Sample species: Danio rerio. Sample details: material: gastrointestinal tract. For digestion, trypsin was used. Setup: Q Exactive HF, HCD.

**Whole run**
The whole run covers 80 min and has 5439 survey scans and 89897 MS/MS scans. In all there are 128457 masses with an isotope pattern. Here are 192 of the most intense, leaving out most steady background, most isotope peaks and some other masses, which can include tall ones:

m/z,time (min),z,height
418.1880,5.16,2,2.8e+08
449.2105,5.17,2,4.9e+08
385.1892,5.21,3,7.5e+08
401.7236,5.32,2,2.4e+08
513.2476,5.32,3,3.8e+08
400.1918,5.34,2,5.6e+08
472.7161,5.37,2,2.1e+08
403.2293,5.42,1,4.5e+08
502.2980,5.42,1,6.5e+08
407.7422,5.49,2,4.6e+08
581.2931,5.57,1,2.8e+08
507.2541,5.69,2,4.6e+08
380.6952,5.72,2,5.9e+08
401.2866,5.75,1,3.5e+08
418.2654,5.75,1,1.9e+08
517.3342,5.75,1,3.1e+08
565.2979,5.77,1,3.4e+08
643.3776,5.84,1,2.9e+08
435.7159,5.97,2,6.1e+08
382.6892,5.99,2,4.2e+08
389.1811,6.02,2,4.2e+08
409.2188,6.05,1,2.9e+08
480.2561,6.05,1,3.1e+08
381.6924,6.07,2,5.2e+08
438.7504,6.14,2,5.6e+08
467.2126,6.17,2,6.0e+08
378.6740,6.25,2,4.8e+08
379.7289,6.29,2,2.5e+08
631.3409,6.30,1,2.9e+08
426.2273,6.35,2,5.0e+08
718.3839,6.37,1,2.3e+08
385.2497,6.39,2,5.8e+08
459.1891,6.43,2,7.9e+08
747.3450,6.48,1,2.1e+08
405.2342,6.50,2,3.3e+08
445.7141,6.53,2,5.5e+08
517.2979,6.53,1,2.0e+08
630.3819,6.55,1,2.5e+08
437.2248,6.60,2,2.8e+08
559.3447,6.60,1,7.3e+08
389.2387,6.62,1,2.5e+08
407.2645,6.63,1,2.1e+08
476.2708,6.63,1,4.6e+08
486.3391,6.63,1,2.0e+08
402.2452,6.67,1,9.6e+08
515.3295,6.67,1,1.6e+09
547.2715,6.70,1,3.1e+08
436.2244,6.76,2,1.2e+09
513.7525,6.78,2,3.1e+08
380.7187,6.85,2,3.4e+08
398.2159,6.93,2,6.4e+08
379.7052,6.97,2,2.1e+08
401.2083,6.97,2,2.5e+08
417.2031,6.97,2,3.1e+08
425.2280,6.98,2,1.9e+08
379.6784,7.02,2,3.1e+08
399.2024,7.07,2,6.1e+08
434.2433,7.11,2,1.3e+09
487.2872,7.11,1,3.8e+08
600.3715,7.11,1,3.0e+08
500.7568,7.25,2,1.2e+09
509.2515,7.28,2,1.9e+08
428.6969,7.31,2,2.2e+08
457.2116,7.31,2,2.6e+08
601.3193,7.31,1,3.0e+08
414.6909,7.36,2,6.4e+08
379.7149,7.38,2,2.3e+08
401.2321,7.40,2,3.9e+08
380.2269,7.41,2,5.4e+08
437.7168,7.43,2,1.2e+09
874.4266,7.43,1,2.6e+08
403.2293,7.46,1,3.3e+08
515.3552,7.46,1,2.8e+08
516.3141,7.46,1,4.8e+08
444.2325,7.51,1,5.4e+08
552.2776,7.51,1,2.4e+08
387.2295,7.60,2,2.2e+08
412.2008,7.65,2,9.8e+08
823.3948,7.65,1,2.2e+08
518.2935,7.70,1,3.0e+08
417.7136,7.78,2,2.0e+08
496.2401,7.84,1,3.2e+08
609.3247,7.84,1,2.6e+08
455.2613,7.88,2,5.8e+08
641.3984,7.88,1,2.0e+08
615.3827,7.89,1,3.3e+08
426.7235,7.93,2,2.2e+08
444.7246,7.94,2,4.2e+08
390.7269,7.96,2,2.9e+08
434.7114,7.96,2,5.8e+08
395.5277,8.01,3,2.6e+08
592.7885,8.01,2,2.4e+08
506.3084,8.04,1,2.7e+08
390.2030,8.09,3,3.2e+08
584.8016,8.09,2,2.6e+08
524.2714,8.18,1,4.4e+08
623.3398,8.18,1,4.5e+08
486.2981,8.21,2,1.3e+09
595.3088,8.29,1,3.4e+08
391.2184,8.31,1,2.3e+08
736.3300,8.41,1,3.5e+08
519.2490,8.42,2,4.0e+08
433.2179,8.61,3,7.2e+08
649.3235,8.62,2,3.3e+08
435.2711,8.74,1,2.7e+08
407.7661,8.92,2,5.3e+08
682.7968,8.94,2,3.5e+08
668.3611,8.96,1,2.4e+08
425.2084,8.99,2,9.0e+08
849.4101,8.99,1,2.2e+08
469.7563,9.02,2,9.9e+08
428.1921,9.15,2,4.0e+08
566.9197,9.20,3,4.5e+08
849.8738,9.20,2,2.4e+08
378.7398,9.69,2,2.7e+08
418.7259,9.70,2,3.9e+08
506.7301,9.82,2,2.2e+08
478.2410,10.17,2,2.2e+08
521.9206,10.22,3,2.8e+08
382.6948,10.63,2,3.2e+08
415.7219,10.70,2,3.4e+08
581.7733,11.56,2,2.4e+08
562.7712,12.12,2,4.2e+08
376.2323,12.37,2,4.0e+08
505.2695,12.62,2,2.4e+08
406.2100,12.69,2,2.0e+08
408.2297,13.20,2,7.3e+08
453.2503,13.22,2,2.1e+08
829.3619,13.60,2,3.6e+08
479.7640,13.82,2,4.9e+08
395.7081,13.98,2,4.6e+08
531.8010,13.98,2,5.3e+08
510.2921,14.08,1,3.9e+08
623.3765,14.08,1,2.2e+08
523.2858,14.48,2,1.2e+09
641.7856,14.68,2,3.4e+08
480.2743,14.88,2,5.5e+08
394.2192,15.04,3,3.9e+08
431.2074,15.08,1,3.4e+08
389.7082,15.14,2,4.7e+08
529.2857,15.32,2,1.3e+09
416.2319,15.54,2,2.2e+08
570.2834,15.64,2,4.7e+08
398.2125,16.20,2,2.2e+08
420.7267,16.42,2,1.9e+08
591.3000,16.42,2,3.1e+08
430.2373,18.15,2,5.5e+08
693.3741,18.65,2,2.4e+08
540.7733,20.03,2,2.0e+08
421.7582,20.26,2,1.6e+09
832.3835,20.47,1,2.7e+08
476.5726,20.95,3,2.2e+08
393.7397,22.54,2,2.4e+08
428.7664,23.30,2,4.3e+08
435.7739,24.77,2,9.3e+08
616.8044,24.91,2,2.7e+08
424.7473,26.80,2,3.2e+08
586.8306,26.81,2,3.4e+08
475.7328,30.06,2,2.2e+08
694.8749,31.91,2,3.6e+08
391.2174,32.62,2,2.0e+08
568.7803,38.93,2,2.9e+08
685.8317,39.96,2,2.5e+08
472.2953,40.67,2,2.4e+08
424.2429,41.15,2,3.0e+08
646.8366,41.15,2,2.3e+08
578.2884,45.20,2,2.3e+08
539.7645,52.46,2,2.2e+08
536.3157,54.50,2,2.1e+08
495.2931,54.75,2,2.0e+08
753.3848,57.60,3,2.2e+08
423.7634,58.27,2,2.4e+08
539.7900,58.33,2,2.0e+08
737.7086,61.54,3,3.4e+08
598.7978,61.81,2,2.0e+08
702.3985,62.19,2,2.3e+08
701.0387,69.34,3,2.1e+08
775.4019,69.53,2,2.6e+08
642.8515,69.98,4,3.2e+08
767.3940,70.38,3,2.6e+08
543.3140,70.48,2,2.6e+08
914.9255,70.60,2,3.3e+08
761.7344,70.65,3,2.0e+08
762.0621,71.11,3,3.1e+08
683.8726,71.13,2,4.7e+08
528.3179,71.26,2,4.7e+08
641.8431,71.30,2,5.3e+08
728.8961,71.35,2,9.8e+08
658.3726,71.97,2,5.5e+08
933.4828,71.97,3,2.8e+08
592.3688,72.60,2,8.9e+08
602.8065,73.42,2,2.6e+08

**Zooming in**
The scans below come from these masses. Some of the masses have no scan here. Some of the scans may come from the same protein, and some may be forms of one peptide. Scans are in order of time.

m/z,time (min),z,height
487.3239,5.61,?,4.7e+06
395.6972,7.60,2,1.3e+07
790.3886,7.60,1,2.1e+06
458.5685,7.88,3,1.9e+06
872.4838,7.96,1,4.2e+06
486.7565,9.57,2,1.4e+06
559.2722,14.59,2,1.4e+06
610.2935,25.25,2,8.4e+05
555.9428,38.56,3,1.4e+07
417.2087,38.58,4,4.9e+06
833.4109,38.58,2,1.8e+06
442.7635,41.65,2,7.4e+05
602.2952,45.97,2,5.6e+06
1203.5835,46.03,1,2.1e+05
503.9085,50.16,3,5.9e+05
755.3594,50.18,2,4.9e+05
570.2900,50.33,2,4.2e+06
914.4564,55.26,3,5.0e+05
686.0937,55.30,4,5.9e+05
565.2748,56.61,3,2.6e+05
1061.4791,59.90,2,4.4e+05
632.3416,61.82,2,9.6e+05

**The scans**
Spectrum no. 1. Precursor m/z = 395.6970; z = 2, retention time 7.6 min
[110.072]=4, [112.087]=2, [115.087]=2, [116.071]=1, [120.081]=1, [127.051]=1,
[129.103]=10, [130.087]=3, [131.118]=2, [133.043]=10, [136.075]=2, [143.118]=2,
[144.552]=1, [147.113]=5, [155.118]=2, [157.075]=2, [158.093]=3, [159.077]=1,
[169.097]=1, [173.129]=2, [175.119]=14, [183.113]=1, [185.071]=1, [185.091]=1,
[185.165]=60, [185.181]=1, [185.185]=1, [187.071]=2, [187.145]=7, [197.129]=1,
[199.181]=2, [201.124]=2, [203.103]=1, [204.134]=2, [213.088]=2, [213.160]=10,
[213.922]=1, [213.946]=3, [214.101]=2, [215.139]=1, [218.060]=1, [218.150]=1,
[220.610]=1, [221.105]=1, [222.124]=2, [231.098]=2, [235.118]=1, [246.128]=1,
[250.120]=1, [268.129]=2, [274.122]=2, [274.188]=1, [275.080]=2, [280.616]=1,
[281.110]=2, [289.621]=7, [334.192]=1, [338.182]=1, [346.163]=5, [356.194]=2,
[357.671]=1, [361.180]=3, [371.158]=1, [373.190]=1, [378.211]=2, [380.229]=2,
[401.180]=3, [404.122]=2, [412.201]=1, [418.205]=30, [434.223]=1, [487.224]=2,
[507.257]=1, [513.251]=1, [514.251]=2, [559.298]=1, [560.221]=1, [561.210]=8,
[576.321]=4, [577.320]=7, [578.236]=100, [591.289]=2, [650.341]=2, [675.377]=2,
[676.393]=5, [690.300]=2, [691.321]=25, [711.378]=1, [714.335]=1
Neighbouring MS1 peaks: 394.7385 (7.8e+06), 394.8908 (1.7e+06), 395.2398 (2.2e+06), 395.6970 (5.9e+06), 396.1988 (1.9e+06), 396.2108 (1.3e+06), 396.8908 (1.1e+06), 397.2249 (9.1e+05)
Marked peaks: imm(R-17) at 112.087 | imm(C(cam)) at 133.043 | y1-17 at 158.093 | GE-28 internal at 159.077 | y1 at 175.119 | a2 at 185.165 | GE internal at 187.071 | b2 at 213.160 | C(cam)G internal at 218.060 | LC(cam)-28 internal at 246.128 | LC(cam) internal at 274.122 | C(cam)GG internal at 275.080 | y5-18(2+) at 280.616 | y5-17(2+) at 281.110 | y5(2+) at 289.621 | y6(2+) at 346.163 | y3 at 361.180 | b3 at 373.190 | y4-17 at 401.180 | C(cam)GGE internal at 404.122 | b4-18 at 412.201 | y4 at 418.205 | y5-18 at 560.221 | y5-17 at 561.210 | y5 at 578.236 | y6 at 691.321
Ranked matches: {"VLC(cam)GGER": 0.99}
From: 4-trimethylaminobutyraldehyde dehydrogenase A (aldh9a1a, Q7ZVB2)

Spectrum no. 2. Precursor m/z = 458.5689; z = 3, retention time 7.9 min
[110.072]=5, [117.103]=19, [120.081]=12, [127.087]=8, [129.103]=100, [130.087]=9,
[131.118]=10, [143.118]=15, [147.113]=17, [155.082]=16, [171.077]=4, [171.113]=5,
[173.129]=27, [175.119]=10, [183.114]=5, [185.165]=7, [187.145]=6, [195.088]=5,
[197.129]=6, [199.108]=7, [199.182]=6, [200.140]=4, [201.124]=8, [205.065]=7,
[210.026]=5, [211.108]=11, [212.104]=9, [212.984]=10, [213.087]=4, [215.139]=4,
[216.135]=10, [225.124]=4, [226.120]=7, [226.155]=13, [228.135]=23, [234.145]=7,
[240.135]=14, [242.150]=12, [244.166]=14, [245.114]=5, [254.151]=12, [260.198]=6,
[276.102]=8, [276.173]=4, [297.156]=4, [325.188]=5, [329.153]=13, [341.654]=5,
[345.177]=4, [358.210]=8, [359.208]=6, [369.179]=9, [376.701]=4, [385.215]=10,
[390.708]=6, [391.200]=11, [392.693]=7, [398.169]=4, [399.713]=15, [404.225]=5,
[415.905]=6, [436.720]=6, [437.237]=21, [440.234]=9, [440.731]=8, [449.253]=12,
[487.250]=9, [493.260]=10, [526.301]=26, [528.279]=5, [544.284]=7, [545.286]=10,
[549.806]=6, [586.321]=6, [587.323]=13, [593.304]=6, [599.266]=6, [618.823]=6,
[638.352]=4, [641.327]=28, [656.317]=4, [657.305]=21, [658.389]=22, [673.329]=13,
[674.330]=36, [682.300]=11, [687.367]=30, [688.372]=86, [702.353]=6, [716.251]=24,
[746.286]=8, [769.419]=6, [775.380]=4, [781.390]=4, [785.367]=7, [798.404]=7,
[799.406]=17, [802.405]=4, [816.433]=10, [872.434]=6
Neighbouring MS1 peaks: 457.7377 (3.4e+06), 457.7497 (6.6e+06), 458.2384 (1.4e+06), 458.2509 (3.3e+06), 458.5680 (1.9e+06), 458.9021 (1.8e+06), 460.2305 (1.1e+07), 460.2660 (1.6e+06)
Marked peaks: imm(H) at 110.072 | y1-18 at 129.103 | y1-17 at 130.087 | y1 at 147.113 | b2 at 205.065 | b3-64 at 212.104 | b3 at 276.102 | y5-64(2+) at 297.156 | b4-64 at 325.188 | y5(2+) at 329.153 | y7(2+) at 436.720 | parent-64(3+) at 437.237 | y8(2+) at 493.260 | y9(2+) at 549.806 | y5-64 at 593.304 | y5 at 657.305 | y7 at 872.434
Ranked matches: {"M(ox)GALISKPHM(ox)EK": 0.90}
From: 4-trimethylaminobutyraldehyde dehydrogenase A (aldh9a1a, Q7ZVB2)

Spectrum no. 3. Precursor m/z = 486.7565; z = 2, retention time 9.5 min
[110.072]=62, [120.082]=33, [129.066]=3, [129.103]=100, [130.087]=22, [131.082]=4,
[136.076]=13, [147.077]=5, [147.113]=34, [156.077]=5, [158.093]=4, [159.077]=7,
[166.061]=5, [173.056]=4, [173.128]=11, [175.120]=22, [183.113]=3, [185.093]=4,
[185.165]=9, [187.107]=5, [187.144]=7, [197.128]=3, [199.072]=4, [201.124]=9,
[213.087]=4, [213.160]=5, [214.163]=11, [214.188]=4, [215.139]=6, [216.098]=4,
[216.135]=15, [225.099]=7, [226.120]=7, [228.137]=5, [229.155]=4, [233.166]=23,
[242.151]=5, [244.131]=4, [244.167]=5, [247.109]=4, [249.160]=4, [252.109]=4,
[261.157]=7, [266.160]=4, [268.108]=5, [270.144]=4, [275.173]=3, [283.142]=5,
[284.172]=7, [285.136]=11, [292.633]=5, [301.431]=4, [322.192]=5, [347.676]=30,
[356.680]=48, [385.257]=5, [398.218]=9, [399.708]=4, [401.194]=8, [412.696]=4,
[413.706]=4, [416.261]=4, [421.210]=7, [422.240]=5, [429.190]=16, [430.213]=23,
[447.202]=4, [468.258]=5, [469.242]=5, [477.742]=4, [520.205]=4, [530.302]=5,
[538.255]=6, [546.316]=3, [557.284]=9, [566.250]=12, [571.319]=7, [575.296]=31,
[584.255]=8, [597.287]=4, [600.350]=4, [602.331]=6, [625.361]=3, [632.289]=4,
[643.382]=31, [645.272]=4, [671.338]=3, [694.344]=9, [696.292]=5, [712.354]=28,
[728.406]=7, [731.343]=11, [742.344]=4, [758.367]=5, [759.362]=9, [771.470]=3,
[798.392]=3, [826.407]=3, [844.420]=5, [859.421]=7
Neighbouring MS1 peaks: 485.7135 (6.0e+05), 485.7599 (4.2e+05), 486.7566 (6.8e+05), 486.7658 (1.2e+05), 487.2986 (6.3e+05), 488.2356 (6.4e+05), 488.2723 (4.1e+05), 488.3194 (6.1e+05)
Marked peaks: imm(H) at 110.072 | imm(F) at 120.082 | y1-18 at 129.103 | y1-17 at 130.087 | y1 at 147.113 | a2 at 233.166 | b2 at 261.157 | y2-18 at 266.160 | y2 at 284.172 | FH internal at 285.136 | y6-18(2+) at 347.676 | y6(2+) at 356.680 | b3 at 398.218 | b7(2+) at 413.706 | y7-18(2+) at 421.210 | FHGS internal at 429.190 | y7(2+) at 430.213 | y5-18 at 557.284 | y5 at 575.296 | b6-18 at 671.338 | y6-18 at 694.344 | y6 at 712.354 | b7 at 826.407 | y7 at 859.421
Ranked matches: {"IFHGSFHK": 0.98}
From: Collagen alpha-1(XII) chain (col12a1a, A0AB32TBL0)

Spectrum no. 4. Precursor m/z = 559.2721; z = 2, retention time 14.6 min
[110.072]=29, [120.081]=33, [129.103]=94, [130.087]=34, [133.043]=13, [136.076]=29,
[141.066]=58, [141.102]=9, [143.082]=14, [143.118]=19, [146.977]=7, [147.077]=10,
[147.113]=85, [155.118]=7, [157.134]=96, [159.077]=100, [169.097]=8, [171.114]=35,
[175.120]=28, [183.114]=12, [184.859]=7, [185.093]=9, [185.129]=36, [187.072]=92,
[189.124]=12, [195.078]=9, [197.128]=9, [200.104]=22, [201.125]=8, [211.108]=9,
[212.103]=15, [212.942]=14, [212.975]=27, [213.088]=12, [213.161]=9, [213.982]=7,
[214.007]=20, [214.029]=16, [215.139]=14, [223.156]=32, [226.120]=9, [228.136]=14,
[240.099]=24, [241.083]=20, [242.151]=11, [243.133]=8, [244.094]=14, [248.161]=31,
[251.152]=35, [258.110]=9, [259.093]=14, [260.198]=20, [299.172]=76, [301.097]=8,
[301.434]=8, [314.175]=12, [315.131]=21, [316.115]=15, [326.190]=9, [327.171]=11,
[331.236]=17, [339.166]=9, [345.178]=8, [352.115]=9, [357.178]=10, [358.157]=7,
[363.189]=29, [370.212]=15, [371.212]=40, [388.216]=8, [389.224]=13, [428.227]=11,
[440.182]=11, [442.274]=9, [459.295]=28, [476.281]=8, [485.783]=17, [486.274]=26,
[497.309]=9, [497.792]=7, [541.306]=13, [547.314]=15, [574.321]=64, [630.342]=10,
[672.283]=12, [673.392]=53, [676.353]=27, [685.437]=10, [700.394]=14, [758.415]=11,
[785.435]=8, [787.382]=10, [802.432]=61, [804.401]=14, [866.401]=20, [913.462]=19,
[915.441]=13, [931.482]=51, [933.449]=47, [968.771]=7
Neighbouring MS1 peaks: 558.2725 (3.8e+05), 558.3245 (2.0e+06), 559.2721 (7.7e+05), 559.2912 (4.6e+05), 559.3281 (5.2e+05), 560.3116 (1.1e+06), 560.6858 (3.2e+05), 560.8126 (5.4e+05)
Marked peaks: y1-18 at 129.103 | y1-17 at 130.087 | y1 at 147.113 | a2 at 159.077 | b2 at 187.072 | y2 at 260.198 | DQA internal at 315.131 | b3 at 316.115 | y3 at 331.236 | y4 at 459.295 | y5 at 574.321 | y6 at 673.392 | y7 at 802.432 | y8-18 at 913.462 | y8 at 931.482
Ranked matches: {"GEEEVDQAIK": 0.99}
From: 4-trimethylaminobutyraldehyde dehydrogenase A (aldh9a1a, Q7ZVB2)

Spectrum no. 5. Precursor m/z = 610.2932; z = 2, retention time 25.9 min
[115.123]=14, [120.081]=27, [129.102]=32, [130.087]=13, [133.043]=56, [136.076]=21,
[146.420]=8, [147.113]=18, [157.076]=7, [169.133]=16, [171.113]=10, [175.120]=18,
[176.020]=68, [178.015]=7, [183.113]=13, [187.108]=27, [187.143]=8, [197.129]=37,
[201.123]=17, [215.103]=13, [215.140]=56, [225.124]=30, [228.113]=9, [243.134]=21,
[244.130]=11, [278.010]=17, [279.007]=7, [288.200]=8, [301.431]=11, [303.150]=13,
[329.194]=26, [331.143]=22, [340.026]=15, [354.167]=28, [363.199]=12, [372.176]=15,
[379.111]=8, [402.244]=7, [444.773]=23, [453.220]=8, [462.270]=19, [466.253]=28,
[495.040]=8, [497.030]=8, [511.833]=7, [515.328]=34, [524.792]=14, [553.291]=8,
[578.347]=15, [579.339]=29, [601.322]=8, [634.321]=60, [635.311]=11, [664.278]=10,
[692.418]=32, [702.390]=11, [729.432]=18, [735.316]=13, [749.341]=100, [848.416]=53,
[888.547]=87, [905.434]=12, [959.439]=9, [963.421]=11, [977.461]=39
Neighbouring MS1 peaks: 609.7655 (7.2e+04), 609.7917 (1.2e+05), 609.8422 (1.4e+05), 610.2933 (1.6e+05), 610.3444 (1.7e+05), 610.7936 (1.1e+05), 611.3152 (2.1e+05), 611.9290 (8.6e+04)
Marked peaks: y1 at 175.120 | a2 at 215.140 | b2-18 at 225.124 | b2 at 243.134 | b3-18 at 354.167 | y3 at 363.199 | b3 at 372.176 | y4 at 462.270 | y6 at 634.321 | y7 at 749.341 | y8 at 848.416 | y9-18 at 959.439 | y9 at 977.461
Ranked matches: {"ELEVDGDVTSR": 0.99}
From: Collagen alpha-1(XII) chain (col12a1a, A0AB32TBL0)
Apparently also in the isolation window: LGC(cam)PVIIHPGR, charge 2, m/z 609.84; its peaks: b2 at 171.113 | y3 at 329.194 | b3 at 331.143 | y4 at 466.253 | y5 at 579.339 | y6 at 692.418 | y8 at 888.547

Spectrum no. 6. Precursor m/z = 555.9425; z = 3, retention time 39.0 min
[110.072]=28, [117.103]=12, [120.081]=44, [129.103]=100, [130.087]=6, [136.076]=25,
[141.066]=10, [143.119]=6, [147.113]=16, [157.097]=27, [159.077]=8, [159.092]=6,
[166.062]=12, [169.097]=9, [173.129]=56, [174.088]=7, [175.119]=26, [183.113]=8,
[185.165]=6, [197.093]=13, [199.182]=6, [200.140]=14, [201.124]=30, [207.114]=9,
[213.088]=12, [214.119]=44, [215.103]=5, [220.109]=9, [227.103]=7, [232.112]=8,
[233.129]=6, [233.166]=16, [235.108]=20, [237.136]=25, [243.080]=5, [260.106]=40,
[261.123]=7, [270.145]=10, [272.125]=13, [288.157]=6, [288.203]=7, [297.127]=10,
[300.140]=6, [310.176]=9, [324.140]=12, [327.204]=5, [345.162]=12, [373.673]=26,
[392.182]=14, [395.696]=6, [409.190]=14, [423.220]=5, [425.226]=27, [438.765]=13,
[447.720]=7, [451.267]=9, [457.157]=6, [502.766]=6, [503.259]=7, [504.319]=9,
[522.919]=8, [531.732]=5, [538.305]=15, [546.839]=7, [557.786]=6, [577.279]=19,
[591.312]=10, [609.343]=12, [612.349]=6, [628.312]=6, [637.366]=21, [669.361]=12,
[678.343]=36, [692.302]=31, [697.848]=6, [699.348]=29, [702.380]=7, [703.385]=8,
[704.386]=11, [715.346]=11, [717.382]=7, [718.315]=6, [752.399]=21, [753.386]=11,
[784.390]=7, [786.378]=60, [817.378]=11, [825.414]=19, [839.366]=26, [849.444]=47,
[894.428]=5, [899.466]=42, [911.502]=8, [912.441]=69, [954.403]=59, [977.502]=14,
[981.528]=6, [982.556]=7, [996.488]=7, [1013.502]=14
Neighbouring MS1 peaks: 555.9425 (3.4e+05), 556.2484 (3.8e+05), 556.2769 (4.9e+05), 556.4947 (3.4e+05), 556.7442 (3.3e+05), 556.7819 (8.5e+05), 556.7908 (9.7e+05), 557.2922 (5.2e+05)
Marked peaks: imm(H) at 110.072 | imm(Y) at 136.076 | imm(W) at 159.092 | y1 at 175.119 | b2 at 237.136 | y5-18(2+) at 310.176 | b5(2+) at 345.162 | b6(2+) at 373.673 | b7(2+) at 409.190 | b3 at 423.220 | y7(2+) at 425.226 | y3 at 451.267 | y13(3+) at 522.919 | y4 at 538.305 | y10(2+) at 557.786 | y5 at 637.366 | y12(2+) at 715.346 | y6 at 752.399 | b7 at 817.378 | y7 at 849.444 | y9 at 977.502
Ranked matches: {"VHWEHGAPDVSLYR": 0.99}
From: Collagen alpha-1(XII) chain (col12a1a, A0AB32TBL0)
Apparently also in the isolation window: GVDFDC(cam)ELR, charge 2, m/z 555.75; its peaks: b2 at 157.097 | b3 at 272.125 | y2 at 288.203 | y4 at 577.279 | y5 at 692.302 | y7 at 954.403

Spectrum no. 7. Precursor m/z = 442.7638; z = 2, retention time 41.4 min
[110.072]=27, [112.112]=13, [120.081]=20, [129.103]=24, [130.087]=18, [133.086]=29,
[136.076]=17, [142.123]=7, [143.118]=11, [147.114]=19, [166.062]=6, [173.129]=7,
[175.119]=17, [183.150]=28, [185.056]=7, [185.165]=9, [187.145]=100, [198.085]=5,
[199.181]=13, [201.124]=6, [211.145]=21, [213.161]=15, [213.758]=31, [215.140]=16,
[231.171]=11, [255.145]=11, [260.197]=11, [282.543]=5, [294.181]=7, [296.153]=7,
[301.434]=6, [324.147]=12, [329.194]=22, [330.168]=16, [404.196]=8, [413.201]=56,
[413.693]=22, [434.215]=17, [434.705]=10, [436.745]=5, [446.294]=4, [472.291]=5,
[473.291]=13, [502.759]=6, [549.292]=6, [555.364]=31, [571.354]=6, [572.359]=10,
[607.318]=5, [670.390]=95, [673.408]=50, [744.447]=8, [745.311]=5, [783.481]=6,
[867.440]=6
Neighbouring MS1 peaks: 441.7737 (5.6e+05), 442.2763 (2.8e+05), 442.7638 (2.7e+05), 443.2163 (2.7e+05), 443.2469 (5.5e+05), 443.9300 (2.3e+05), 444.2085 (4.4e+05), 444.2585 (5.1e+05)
Marked peaks: y1 at 175.119 | a2 at 187.145 | b2 at 215.140 | y2-17 at 255.145 | y3 at 329.194 | b3 at 330.168 | y5 at 555.364 | y6 at 670.390 | y7 at 783.481
Ranked matches: {"TLDLLGPR": 0.98}
From: Collagen alpha-1(XII) chain (col12a1a, A0AB32TBL0)

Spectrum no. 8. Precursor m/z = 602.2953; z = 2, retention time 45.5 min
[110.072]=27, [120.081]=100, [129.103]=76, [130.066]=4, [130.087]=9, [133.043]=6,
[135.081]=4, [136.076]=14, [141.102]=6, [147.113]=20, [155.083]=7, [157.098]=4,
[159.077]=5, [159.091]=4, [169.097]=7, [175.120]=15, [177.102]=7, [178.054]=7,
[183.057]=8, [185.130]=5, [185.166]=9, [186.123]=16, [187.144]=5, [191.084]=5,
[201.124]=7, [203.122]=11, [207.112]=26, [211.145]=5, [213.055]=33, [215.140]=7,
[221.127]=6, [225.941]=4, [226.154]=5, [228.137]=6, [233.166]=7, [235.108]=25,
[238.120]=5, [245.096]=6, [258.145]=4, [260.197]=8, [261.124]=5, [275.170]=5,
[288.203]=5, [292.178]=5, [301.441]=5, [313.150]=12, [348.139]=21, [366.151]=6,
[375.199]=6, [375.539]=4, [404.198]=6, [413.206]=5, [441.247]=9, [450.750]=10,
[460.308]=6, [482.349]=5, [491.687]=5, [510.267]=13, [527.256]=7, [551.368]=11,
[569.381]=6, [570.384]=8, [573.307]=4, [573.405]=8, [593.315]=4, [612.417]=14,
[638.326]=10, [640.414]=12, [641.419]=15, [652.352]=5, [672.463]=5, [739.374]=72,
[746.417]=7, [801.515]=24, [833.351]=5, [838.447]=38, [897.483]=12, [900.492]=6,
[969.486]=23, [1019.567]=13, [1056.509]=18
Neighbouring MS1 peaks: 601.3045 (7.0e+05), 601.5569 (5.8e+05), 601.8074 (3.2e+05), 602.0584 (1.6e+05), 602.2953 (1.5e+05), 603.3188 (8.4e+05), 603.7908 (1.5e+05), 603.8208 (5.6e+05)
Marked peaks: imm(F) at 120.081 | y1 at 175.120 | a2 at 207.112 | b2 at 235.108 | b3-18 at 348.139 | b3 at 366.151 | y4 at 510.267 | y5 at 638.326 | y6 at 739.374 | y7 at 838.447 | y8 at 969.486 | y9 at 1056.509
Ranked matches: {"FSMVTQTSFR": 0.99}
From: Collagen alpha-1(XII) chain (col12a1a, A0AB32TBL0)

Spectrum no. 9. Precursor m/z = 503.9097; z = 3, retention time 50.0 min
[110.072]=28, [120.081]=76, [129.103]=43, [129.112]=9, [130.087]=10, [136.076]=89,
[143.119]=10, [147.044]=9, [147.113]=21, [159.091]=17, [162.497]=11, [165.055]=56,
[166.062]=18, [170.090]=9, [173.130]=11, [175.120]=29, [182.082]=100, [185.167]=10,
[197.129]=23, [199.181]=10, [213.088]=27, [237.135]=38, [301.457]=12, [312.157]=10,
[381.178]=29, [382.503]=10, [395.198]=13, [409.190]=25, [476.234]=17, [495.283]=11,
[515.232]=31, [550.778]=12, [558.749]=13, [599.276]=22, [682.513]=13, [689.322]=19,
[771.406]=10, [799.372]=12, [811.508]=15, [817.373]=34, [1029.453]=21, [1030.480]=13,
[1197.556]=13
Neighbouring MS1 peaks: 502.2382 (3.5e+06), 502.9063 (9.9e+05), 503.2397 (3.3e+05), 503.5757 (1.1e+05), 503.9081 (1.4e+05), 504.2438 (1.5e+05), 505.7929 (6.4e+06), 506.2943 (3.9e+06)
Against scan 6, this peptide measures about 156.10 Da lighter. The peaks in common include scan 6's b2, b7 and b7(2+).
Marked peaks: imm(H) at 110.072 | imm(Y) at 136.076 | imm(W) at 159.091 | y1 at 182.082 | PD internal at 213.088 | b2 at 237.135 | PDV internal at 312.157 | b7(2+) at 409.190 | b9(2+) at 515.232 | b11-18(2+) at 599.276 | b5 at 689.322 | b7-18 at 799.372 | b7 at 817.373 | b9 at 1029.453 | b11-18 at 1197.556
Ranked matches: {"VHWEHGAPDVSLY": 0.85}
From: Collagen alpha-1(XII) chain (col12a1a, A0AB32TBL0)

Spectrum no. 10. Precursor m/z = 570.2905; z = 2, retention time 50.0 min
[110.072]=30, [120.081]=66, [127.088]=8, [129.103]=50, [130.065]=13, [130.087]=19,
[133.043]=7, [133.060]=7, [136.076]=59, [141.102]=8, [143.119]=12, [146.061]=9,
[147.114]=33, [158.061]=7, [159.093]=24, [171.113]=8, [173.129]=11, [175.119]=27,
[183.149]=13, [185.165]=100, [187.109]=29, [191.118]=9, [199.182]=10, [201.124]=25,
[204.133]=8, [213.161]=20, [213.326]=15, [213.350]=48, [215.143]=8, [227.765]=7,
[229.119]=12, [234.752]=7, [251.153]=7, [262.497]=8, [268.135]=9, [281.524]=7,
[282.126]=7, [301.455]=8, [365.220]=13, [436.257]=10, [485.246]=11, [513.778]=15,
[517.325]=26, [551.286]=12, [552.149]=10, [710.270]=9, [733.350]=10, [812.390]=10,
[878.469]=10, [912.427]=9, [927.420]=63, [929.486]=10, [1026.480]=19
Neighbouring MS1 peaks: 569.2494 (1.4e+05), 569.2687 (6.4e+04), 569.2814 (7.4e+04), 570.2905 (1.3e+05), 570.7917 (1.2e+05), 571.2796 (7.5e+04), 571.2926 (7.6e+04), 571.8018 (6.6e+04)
Marked peaks: imm(F) at 120.081 | y1-18 at 129.103 | y1-17 at 130.087 | y1 at 147.114 | a2 at 185.165 | y2-17 at 201.124 | b2 at 213.161 | y3 at 365.220 | y4 at 436.257 | y5 at 551.286 | y7 at 812.390 | y8 at 927.420 | y9 at 1026.480
Ranked matches: {"IVDNFDAFAK": 0.99}
From: Collagen alpha-1(XII) chain (col12a1a, A0AB32TBL0)

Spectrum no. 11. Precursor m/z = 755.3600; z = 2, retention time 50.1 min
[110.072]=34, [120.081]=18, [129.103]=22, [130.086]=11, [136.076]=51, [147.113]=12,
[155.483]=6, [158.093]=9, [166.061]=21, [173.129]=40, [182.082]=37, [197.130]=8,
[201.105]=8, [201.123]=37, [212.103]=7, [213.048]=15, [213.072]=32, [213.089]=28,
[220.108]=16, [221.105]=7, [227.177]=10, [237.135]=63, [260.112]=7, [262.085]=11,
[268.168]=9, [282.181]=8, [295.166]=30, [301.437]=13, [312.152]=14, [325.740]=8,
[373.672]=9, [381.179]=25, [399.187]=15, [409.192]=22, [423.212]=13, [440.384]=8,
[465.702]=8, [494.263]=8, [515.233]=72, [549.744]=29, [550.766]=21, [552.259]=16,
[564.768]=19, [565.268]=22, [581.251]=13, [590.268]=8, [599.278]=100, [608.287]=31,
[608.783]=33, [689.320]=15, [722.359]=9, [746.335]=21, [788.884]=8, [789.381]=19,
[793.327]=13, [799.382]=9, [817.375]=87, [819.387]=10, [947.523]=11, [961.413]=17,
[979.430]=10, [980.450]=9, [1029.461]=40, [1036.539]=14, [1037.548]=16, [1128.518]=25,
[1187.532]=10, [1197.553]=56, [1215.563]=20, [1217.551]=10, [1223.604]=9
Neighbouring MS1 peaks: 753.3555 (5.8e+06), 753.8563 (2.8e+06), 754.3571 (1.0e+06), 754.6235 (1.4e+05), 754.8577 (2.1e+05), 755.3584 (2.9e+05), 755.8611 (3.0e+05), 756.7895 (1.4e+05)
The same neutral mass as scan 9, in a different charge state and at about the same time. The peaks in common include that scan's b2, b5, b7, b7(2+), b9, b9(2+) and y1.
Marked peaks: imm(H) at 110.072 | imm(Y) at 136.076 | SL-28 internal at 173.129 | y1 at 182.082 | SL internal at 201.123 | PD internal at 213.089 | b2 at 237.135 | y2 at 295.166 | b6(2+) at 373.672 | PDVS internal at 399.187 | b7(2+) at 409.192 | b3 at 423.212 | b9(2+) at 515.233 | b4 at 552.259 | b10(2+) at 564.768 | b10(2+) 13C at 565.268 | b11-18(2+) at 599.278 | b11(2+) at 608.287 | b11(2+) 13C at 608.783 | b5 at 689.320 | b6 at 746.335 | a7 at 789.381 | b7 at 817.375 | b9 at 1029.461 | b10 at 1128.518 | b11-18 at 1197.553 | b11 at 1215.563
Ranked matches: {"VHWEHGAPDVSLY": 0.99}
From: Collagen alpha-1(XII) chain (col12a1a, A0AB32TBL0)

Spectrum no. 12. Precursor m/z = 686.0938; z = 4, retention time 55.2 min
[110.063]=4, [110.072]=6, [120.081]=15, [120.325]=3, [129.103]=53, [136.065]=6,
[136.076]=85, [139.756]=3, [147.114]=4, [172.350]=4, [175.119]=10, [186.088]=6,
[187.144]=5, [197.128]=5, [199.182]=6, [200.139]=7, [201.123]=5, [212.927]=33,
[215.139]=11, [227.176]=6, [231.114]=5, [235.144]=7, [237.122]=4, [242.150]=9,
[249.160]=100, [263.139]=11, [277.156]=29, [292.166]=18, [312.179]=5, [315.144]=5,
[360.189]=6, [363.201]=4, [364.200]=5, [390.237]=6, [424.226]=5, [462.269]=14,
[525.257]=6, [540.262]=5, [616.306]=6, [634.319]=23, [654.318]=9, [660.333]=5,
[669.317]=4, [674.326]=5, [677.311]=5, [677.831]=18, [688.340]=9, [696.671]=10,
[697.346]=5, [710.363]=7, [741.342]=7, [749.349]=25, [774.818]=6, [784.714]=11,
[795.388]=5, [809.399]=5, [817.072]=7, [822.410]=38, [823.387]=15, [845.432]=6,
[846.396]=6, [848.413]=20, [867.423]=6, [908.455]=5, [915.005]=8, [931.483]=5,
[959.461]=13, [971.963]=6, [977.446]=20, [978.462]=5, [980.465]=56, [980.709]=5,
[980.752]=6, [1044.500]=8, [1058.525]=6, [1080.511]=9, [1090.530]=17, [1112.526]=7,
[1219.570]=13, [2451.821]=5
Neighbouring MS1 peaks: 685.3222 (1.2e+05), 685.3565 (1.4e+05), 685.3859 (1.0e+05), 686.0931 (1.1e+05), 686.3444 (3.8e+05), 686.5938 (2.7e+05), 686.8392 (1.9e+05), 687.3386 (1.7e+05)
Compared with scan 5, the neutral mass is about 1521.77 Da heavier. Recurring here: that scan's y1, y3, y4, y6, y7, y8 and y9.
Marked peaks: imm(Y) at 136.076 | y1 at 175.119 | IT-28 internal at 187.144 | IT-18 internal at 197.128 | II-28 internal at 199.182 | AK internal at 200.139 | VT internal at 201.123 | IT internal at 215.139 | II internal at 227.176 | a2 at 249.160 | b2 at 277.156 | YK internal at 292.166 | y3 at 363.201 | b3 at 390.237 | y4 at 462.269 | y6-18 at 616.306 | y6 at 634.319 | y19(3+) at 696.671 | y7 at 749.349 | y21(3+) at 784.714 | y22(3+) at 822.410 | y8 at 848.413 | y16(2+) at 867.423 | y9-18 at 959.461 | y18-17(2+) at 971.963 | y9 at 977.446 | y18(2+) at 980.465 | y19(2+) at 1044.500 | y10 at 1090.530 | y11 at 1219.570
Ranked matches: {"YIITYKPEEGEAKELEVDGDVTSR": 0.99}
From: Collagen alpha-1(XII) chain (col12a1a, A0AB32TBL0)

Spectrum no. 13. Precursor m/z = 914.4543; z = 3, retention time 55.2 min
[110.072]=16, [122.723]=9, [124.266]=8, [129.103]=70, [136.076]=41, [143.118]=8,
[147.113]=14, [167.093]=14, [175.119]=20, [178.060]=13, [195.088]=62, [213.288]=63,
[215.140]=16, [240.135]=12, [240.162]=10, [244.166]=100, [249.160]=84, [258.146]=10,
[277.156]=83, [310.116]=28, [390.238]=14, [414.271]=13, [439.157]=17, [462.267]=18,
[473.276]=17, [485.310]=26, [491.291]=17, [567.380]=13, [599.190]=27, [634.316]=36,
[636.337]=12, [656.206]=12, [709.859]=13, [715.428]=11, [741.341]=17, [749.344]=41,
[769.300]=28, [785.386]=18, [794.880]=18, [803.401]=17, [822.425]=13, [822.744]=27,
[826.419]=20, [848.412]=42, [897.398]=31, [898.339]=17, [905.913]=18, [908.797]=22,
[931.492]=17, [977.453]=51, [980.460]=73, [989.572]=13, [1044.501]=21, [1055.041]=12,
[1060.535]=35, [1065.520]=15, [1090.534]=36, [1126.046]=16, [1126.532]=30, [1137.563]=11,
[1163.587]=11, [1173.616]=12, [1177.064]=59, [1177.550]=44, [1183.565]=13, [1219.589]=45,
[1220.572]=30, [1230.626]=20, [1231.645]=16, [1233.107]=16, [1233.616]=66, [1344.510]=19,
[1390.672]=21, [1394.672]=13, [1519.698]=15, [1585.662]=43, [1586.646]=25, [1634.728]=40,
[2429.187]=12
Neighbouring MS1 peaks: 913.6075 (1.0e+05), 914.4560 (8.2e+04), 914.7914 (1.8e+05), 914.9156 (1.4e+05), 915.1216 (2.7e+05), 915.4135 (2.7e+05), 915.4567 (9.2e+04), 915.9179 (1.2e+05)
The same neutral mass as scan 12, in a different charge state and at about the same time. Recurring here: scan 12's y6, y7, y8, y9, y10, y11, y18(2+) and y19(2+).
Marked peaks: imm(Y) at 136.076 | y1 at 175.119 | a2 at 249.160 | b2 at 277.156 | b3 at 390.238 | y4 at 462.267 | b4-18 at 473.276 | b4 at 491.291 | y6 at 634.316 | b5-18 at 636.337 | y13(2+) at 709.859 | y7 at 749.344 | b14(2+) at 826.419 | y8 at 848.412 | y9 at 977.453 | y18(2+) at 980.460 | y19(2+) at 1044.501 | y10 at 1090.534 | y20(2+) at 1126.046 | y11 at 1219.589 | y22(2+) at 1233.107 | b12 at 1394.672
Ranked matches: {"YIITYKPEEGEAKELEVDGDVTSR": 0.99}
From: Collagen alpha-1(XII) chain (col12a1a, A0AB32TBL0)
Apparently also in the isolation window: GHDEC(cam)GIESEMVAGLPK, charge 2, m/z 914.92; its peaks: y1 at 147.113 | b2 at 195.088 | y2 at 244.166 | b3 at 310.116 | y4 at 414.271 | b4 at 439.157 | y5 at 485.310 | b5 at 599.190 | b6 at 656.206 | b8 at 898.339 | y9 at 931.492 | y10 at 1060.535 | y11 at 1173.616 | y13 at 1390.672 | b15 at 1585.662

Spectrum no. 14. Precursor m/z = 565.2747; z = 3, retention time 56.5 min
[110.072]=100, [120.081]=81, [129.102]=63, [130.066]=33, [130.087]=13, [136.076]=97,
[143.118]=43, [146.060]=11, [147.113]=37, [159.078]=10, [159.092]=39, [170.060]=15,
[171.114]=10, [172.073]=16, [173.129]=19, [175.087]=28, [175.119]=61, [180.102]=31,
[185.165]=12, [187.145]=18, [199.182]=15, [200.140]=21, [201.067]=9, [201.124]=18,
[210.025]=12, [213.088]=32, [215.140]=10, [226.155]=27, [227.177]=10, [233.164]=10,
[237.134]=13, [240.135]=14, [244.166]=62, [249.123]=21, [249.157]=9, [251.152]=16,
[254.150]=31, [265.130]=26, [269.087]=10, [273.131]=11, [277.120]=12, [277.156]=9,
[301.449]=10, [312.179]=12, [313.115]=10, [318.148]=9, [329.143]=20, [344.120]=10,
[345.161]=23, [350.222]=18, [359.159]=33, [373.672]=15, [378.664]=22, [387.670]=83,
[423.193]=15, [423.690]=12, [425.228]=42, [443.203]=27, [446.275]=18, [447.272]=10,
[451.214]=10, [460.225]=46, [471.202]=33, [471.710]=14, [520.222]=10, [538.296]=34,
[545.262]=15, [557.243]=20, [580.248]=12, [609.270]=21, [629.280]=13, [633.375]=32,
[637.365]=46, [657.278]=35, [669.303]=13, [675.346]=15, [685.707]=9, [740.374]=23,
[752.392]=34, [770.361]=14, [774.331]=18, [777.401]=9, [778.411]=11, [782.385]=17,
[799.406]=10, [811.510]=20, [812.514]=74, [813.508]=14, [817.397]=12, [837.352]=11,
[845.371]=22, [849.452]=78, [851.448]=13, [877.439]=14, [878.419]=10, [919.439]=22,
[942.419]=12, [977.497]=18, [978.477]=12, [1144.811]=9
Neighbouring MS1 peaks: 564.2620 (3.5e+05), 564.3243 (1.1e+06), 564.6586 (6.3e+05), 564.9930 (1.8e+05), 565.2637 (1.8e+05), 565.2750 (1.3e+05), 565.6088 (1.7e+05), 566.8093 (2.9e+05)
Against scan 6, this peptide measures about 28.00 Da heavier. Shared peaks include that scan's y1, y4, y5, y6, y7, y7(2+) and y9. Moved by the same mass, divided by the ion's charge: scan 6's b2 to 265.130, b3 to 451.214, b5(2+) to 359.159, b6(2+) to 387.670, b7 to 845.371.
Marked peaks: imm(H) at 110.072 | imm(Y) at 136.076 | imm(W) at 159.092 | y1 at 175.119 | a2 at 237.134 | b2 at 265.130 | b5(2+) at 359.159 | b6-18(2+) at 378.664 | b6(2+) at 387.670 | b7(2+) at 423.193 | y7(2+) at 425.228 | b3 at 451.214 | b8(2+) at 471.710 | b9-18(2+) at 520.222 | y4 at 538.296 | b4 at 580.248 | y5 at 637.365 | y6 at 752.392 | b6 at 774.331 | b7 at 845.371 | y7 at 849.452 | b8 at 942.419 | y9 at 977.497
Ranked matches: {"(fo)-VHWEHGAPDVSLYR": 0.85}
From: Collagen alpha-1(XII) chain (col12a1a, A0AB32TBL0)

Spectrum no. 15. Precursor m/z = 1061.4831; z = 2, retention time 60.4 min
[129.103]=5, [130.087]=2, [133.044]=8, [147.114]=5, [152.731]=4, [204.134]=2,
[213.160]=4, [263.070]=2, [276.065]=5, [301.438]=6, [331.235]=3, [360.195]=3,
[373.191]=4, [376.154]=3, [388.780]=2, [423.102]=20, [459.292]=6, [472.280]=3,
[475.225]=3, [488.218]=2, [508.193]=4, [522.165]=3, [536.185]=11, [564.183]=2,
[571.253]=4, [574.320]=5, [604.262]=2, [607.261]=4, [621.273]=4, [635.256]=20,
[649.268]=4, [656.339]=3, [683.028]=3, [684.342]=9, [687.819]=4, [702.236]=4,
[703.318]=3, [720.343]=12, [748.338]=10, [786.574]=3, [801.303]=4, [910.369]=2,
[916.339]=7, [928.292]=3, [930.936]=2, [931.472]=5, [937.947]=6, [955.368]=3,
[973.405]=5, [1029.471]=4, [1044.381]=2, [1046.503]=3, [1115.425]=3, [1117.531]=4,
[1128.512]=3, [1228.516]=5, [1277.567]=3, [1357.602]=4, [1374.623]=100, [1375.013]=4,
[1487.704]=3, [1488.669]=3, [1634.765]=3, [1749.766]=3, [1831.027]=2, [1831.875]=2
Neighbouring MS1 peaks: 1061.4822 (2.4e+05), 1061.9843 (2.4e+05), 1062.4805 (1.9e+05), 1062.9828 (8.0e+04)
Relative to scan 4, this peptide measures about 1004.42 Da heavier. Recurring here: that scan's y1, y3, y4, y5 and y8.
Marked peaks: y1-18 at 129.103 | y1-17 at 130.087 | imm(C(cam)) at 133.044 | y1 at 147.114 | b2 at 213.160 | DM(ox) internal at 263.070 | C(cam)D internal at 276.065 | y3 at 331.235 | b3 at 373.191 | DM(ox)I internal at 376.154 | C(cam)DM(ox) internal at 423.102 | y4 at 459.292 | b4 at 488.218 | LC(cam)DM(ox) internal at 536.185 | b5-64 at 571.253 | y5 at 574.320 | a5 at 607.261 | b5 at 635.256 | b6-64 at 684.342 | y12(2+) at 687.819 | PC(cam)GEEE internal at 702.236 | a6 at 720.343 | b6 at 748.338 | y8 at 931.472 | y10 at 1117.531 | y11 at 1277.567 | y12-17 at 1357.602 | y12 at 1374.623 | y13 at 1487.704 | y14 at 1634.765 | y15 at 1749.766
Ranked matches: {"VLC(cam)DM(ox)IPC(cam)GEEEVDQAIK": 0.99}
From: 4-trimethylaminobutyraldehyde dehydrogenase A (aldh9a1a, Q7ZVB2)

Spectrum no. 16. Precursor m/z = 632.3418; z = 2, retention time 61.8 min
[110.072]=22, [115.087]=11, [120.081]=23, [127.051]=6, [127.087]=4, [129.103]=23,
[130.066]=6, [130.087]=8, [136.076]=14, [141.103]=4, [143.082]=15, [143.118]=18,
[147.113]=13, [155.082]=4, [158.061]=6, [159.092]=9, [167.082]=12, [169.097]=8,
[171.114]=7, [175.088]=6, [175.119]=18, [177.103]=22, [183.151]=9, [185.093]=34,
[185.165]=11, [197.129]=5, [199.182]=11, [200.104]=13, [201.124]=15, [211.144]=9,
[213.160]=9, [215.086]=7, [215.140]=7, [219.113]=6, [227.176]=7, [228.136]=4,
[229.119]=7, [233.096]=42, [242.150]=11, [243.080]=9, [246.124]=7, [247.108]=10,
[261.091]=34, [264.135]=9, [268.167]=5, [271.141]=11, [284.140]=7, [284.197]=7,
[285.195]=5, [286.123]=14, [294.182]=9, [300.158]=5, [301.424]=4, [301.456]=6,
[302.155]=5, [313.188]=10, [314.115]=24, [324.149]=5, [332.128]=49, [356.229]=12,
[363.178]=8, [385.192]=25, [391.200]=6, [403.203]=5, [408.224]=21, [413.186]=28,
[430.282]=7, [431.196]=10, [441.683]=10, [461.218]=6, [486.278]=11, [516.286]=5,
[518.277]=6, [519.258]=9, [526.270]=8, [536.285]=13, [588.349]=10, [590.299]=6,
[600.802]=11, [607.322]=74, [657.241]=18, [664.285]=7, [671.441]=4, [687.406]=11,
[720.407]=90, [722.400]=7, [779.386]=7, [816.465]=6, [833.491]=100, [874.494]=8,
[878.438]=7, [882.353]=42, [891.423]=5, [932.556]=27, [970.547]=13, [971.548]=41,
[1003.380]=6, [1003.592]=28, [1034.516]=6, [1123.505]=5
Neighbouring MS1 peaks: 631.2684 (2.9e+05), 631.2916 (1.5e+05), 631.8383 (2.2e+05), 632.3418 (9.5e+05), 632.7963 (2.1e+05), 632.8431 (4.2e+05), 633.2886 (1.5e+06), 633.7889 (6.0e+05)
Marked peaks: imm(F) at 120.081 | y1-18 at 129.103 | y1-17 at 130.087 | AV-28 internal at 143.118 | y1 at 147.113 | AV internal at 171.114 | VL-28 internal at 185.165 | LI-28 internal at 199.182 | AQ internal at 200.104 | VL internal at 213.160 | LI internal at 227.176 | a2 at 233.096 | b2-18 at 243.080 | b2 at 261.091 | AVL internal at 284.197 | y2 at 294.182 | MAV internal at 302.155 | IAQ internal at 313.188 | b3-18 at 314.115 | b3 at 332.128 | y3-17 at 391.200 | a4 at 403.203 | y3 at 408.224 | b4-18 at 413.186 | b4 at 431.196 | AQNF internal at 461.218 | y4-17 at 519.258 | b5-18 at 526.270 | y4 at 536.285 | y5-17 at 590.299 | y5 at 607.322 | y6 at 720.407 | y7-17 at 816.465 | y7 at 833.491 | y8 at 932.556 | y9 at 1003.592
Ranked matches: {"EMAVLIAQNFK": 0.99}
From: Alanyl-tRNA editing protein Aarsd1 (aarsd1, Q6DEJ5)

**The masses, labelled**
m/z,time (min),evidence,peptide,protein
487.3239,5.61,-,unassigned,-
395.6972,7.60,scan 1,VLC(cam)GGER,aldh9a1a
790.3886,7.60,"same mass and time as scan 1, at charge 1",VLC(cam)GGER,aldh9a1a
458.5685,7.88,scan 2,M(ox)GALISKPHM(ox)EK,aldh9a1a
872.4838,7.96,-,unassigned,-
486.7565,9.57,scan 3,IFHGSFHK,col12a1a
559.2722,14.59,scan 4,GEEEVDQAIK,aldh9a1a
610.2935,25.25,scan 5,ELEVDGDVTSR,col12a1a
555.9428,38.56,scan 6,VHWEHGAPDVSLYR,col12a1a
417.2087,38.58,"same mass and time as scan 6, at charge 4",VHWEHGAPDVSLYR,col12a1a
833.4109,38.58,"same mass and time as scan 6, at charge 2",VHWEHGAPDVSLYR,col12a1a
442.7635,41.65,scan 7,TLDLLGPR,col12a1a
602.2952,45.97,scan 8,FSMVTQTSFR,col12a1a
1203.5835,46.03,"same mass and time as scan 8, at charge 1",FSMVTQTSFR,col12a1a
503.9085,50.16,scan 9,VHWEHGAPDVSLY,col12a1a
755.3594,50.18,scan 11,VHWEHGAPDVSLY,col12a1a
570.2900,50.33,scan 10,IVDNFDAFAK,col12a1a
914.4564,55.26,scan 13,YIITYKPEEGEAKELEVDGDVTSR,col12a1a
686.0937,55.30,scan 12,YIITYKPEEGEAKELEVDGDVTSR,col12a1a
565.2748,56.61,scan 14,(fo)-VHWEHGAPDVSLYR,col12a1a
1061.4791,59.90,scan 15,VLC(cam)DM(ox)IPC(cam)GEEEVDQAIK,aldh9a1a
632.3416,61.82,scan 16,EMAVLIAQNFK,aarsd1

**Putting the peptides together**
- Scans 1, 2, 4 and 15: 4 peptides of 4-trimethylaminobutyraldehyde dehydrogenase A (aldh9a1a, Q7ZVB2). These scans cover residues 53-70, 341-352 and 367-373 of its 508 residues.
- Scans 3, 5, 6, 7, 8, 9, 10, 11, 12, 13 and 14: 8 peptides of Collagen alpha-1(XII) chain (col12a1a, A0AB32TBL0). These scans cover residues 1596-1619, 1663-1686, 2112-2119, 2483-2492 and 2644-2651 of its 3113 residues.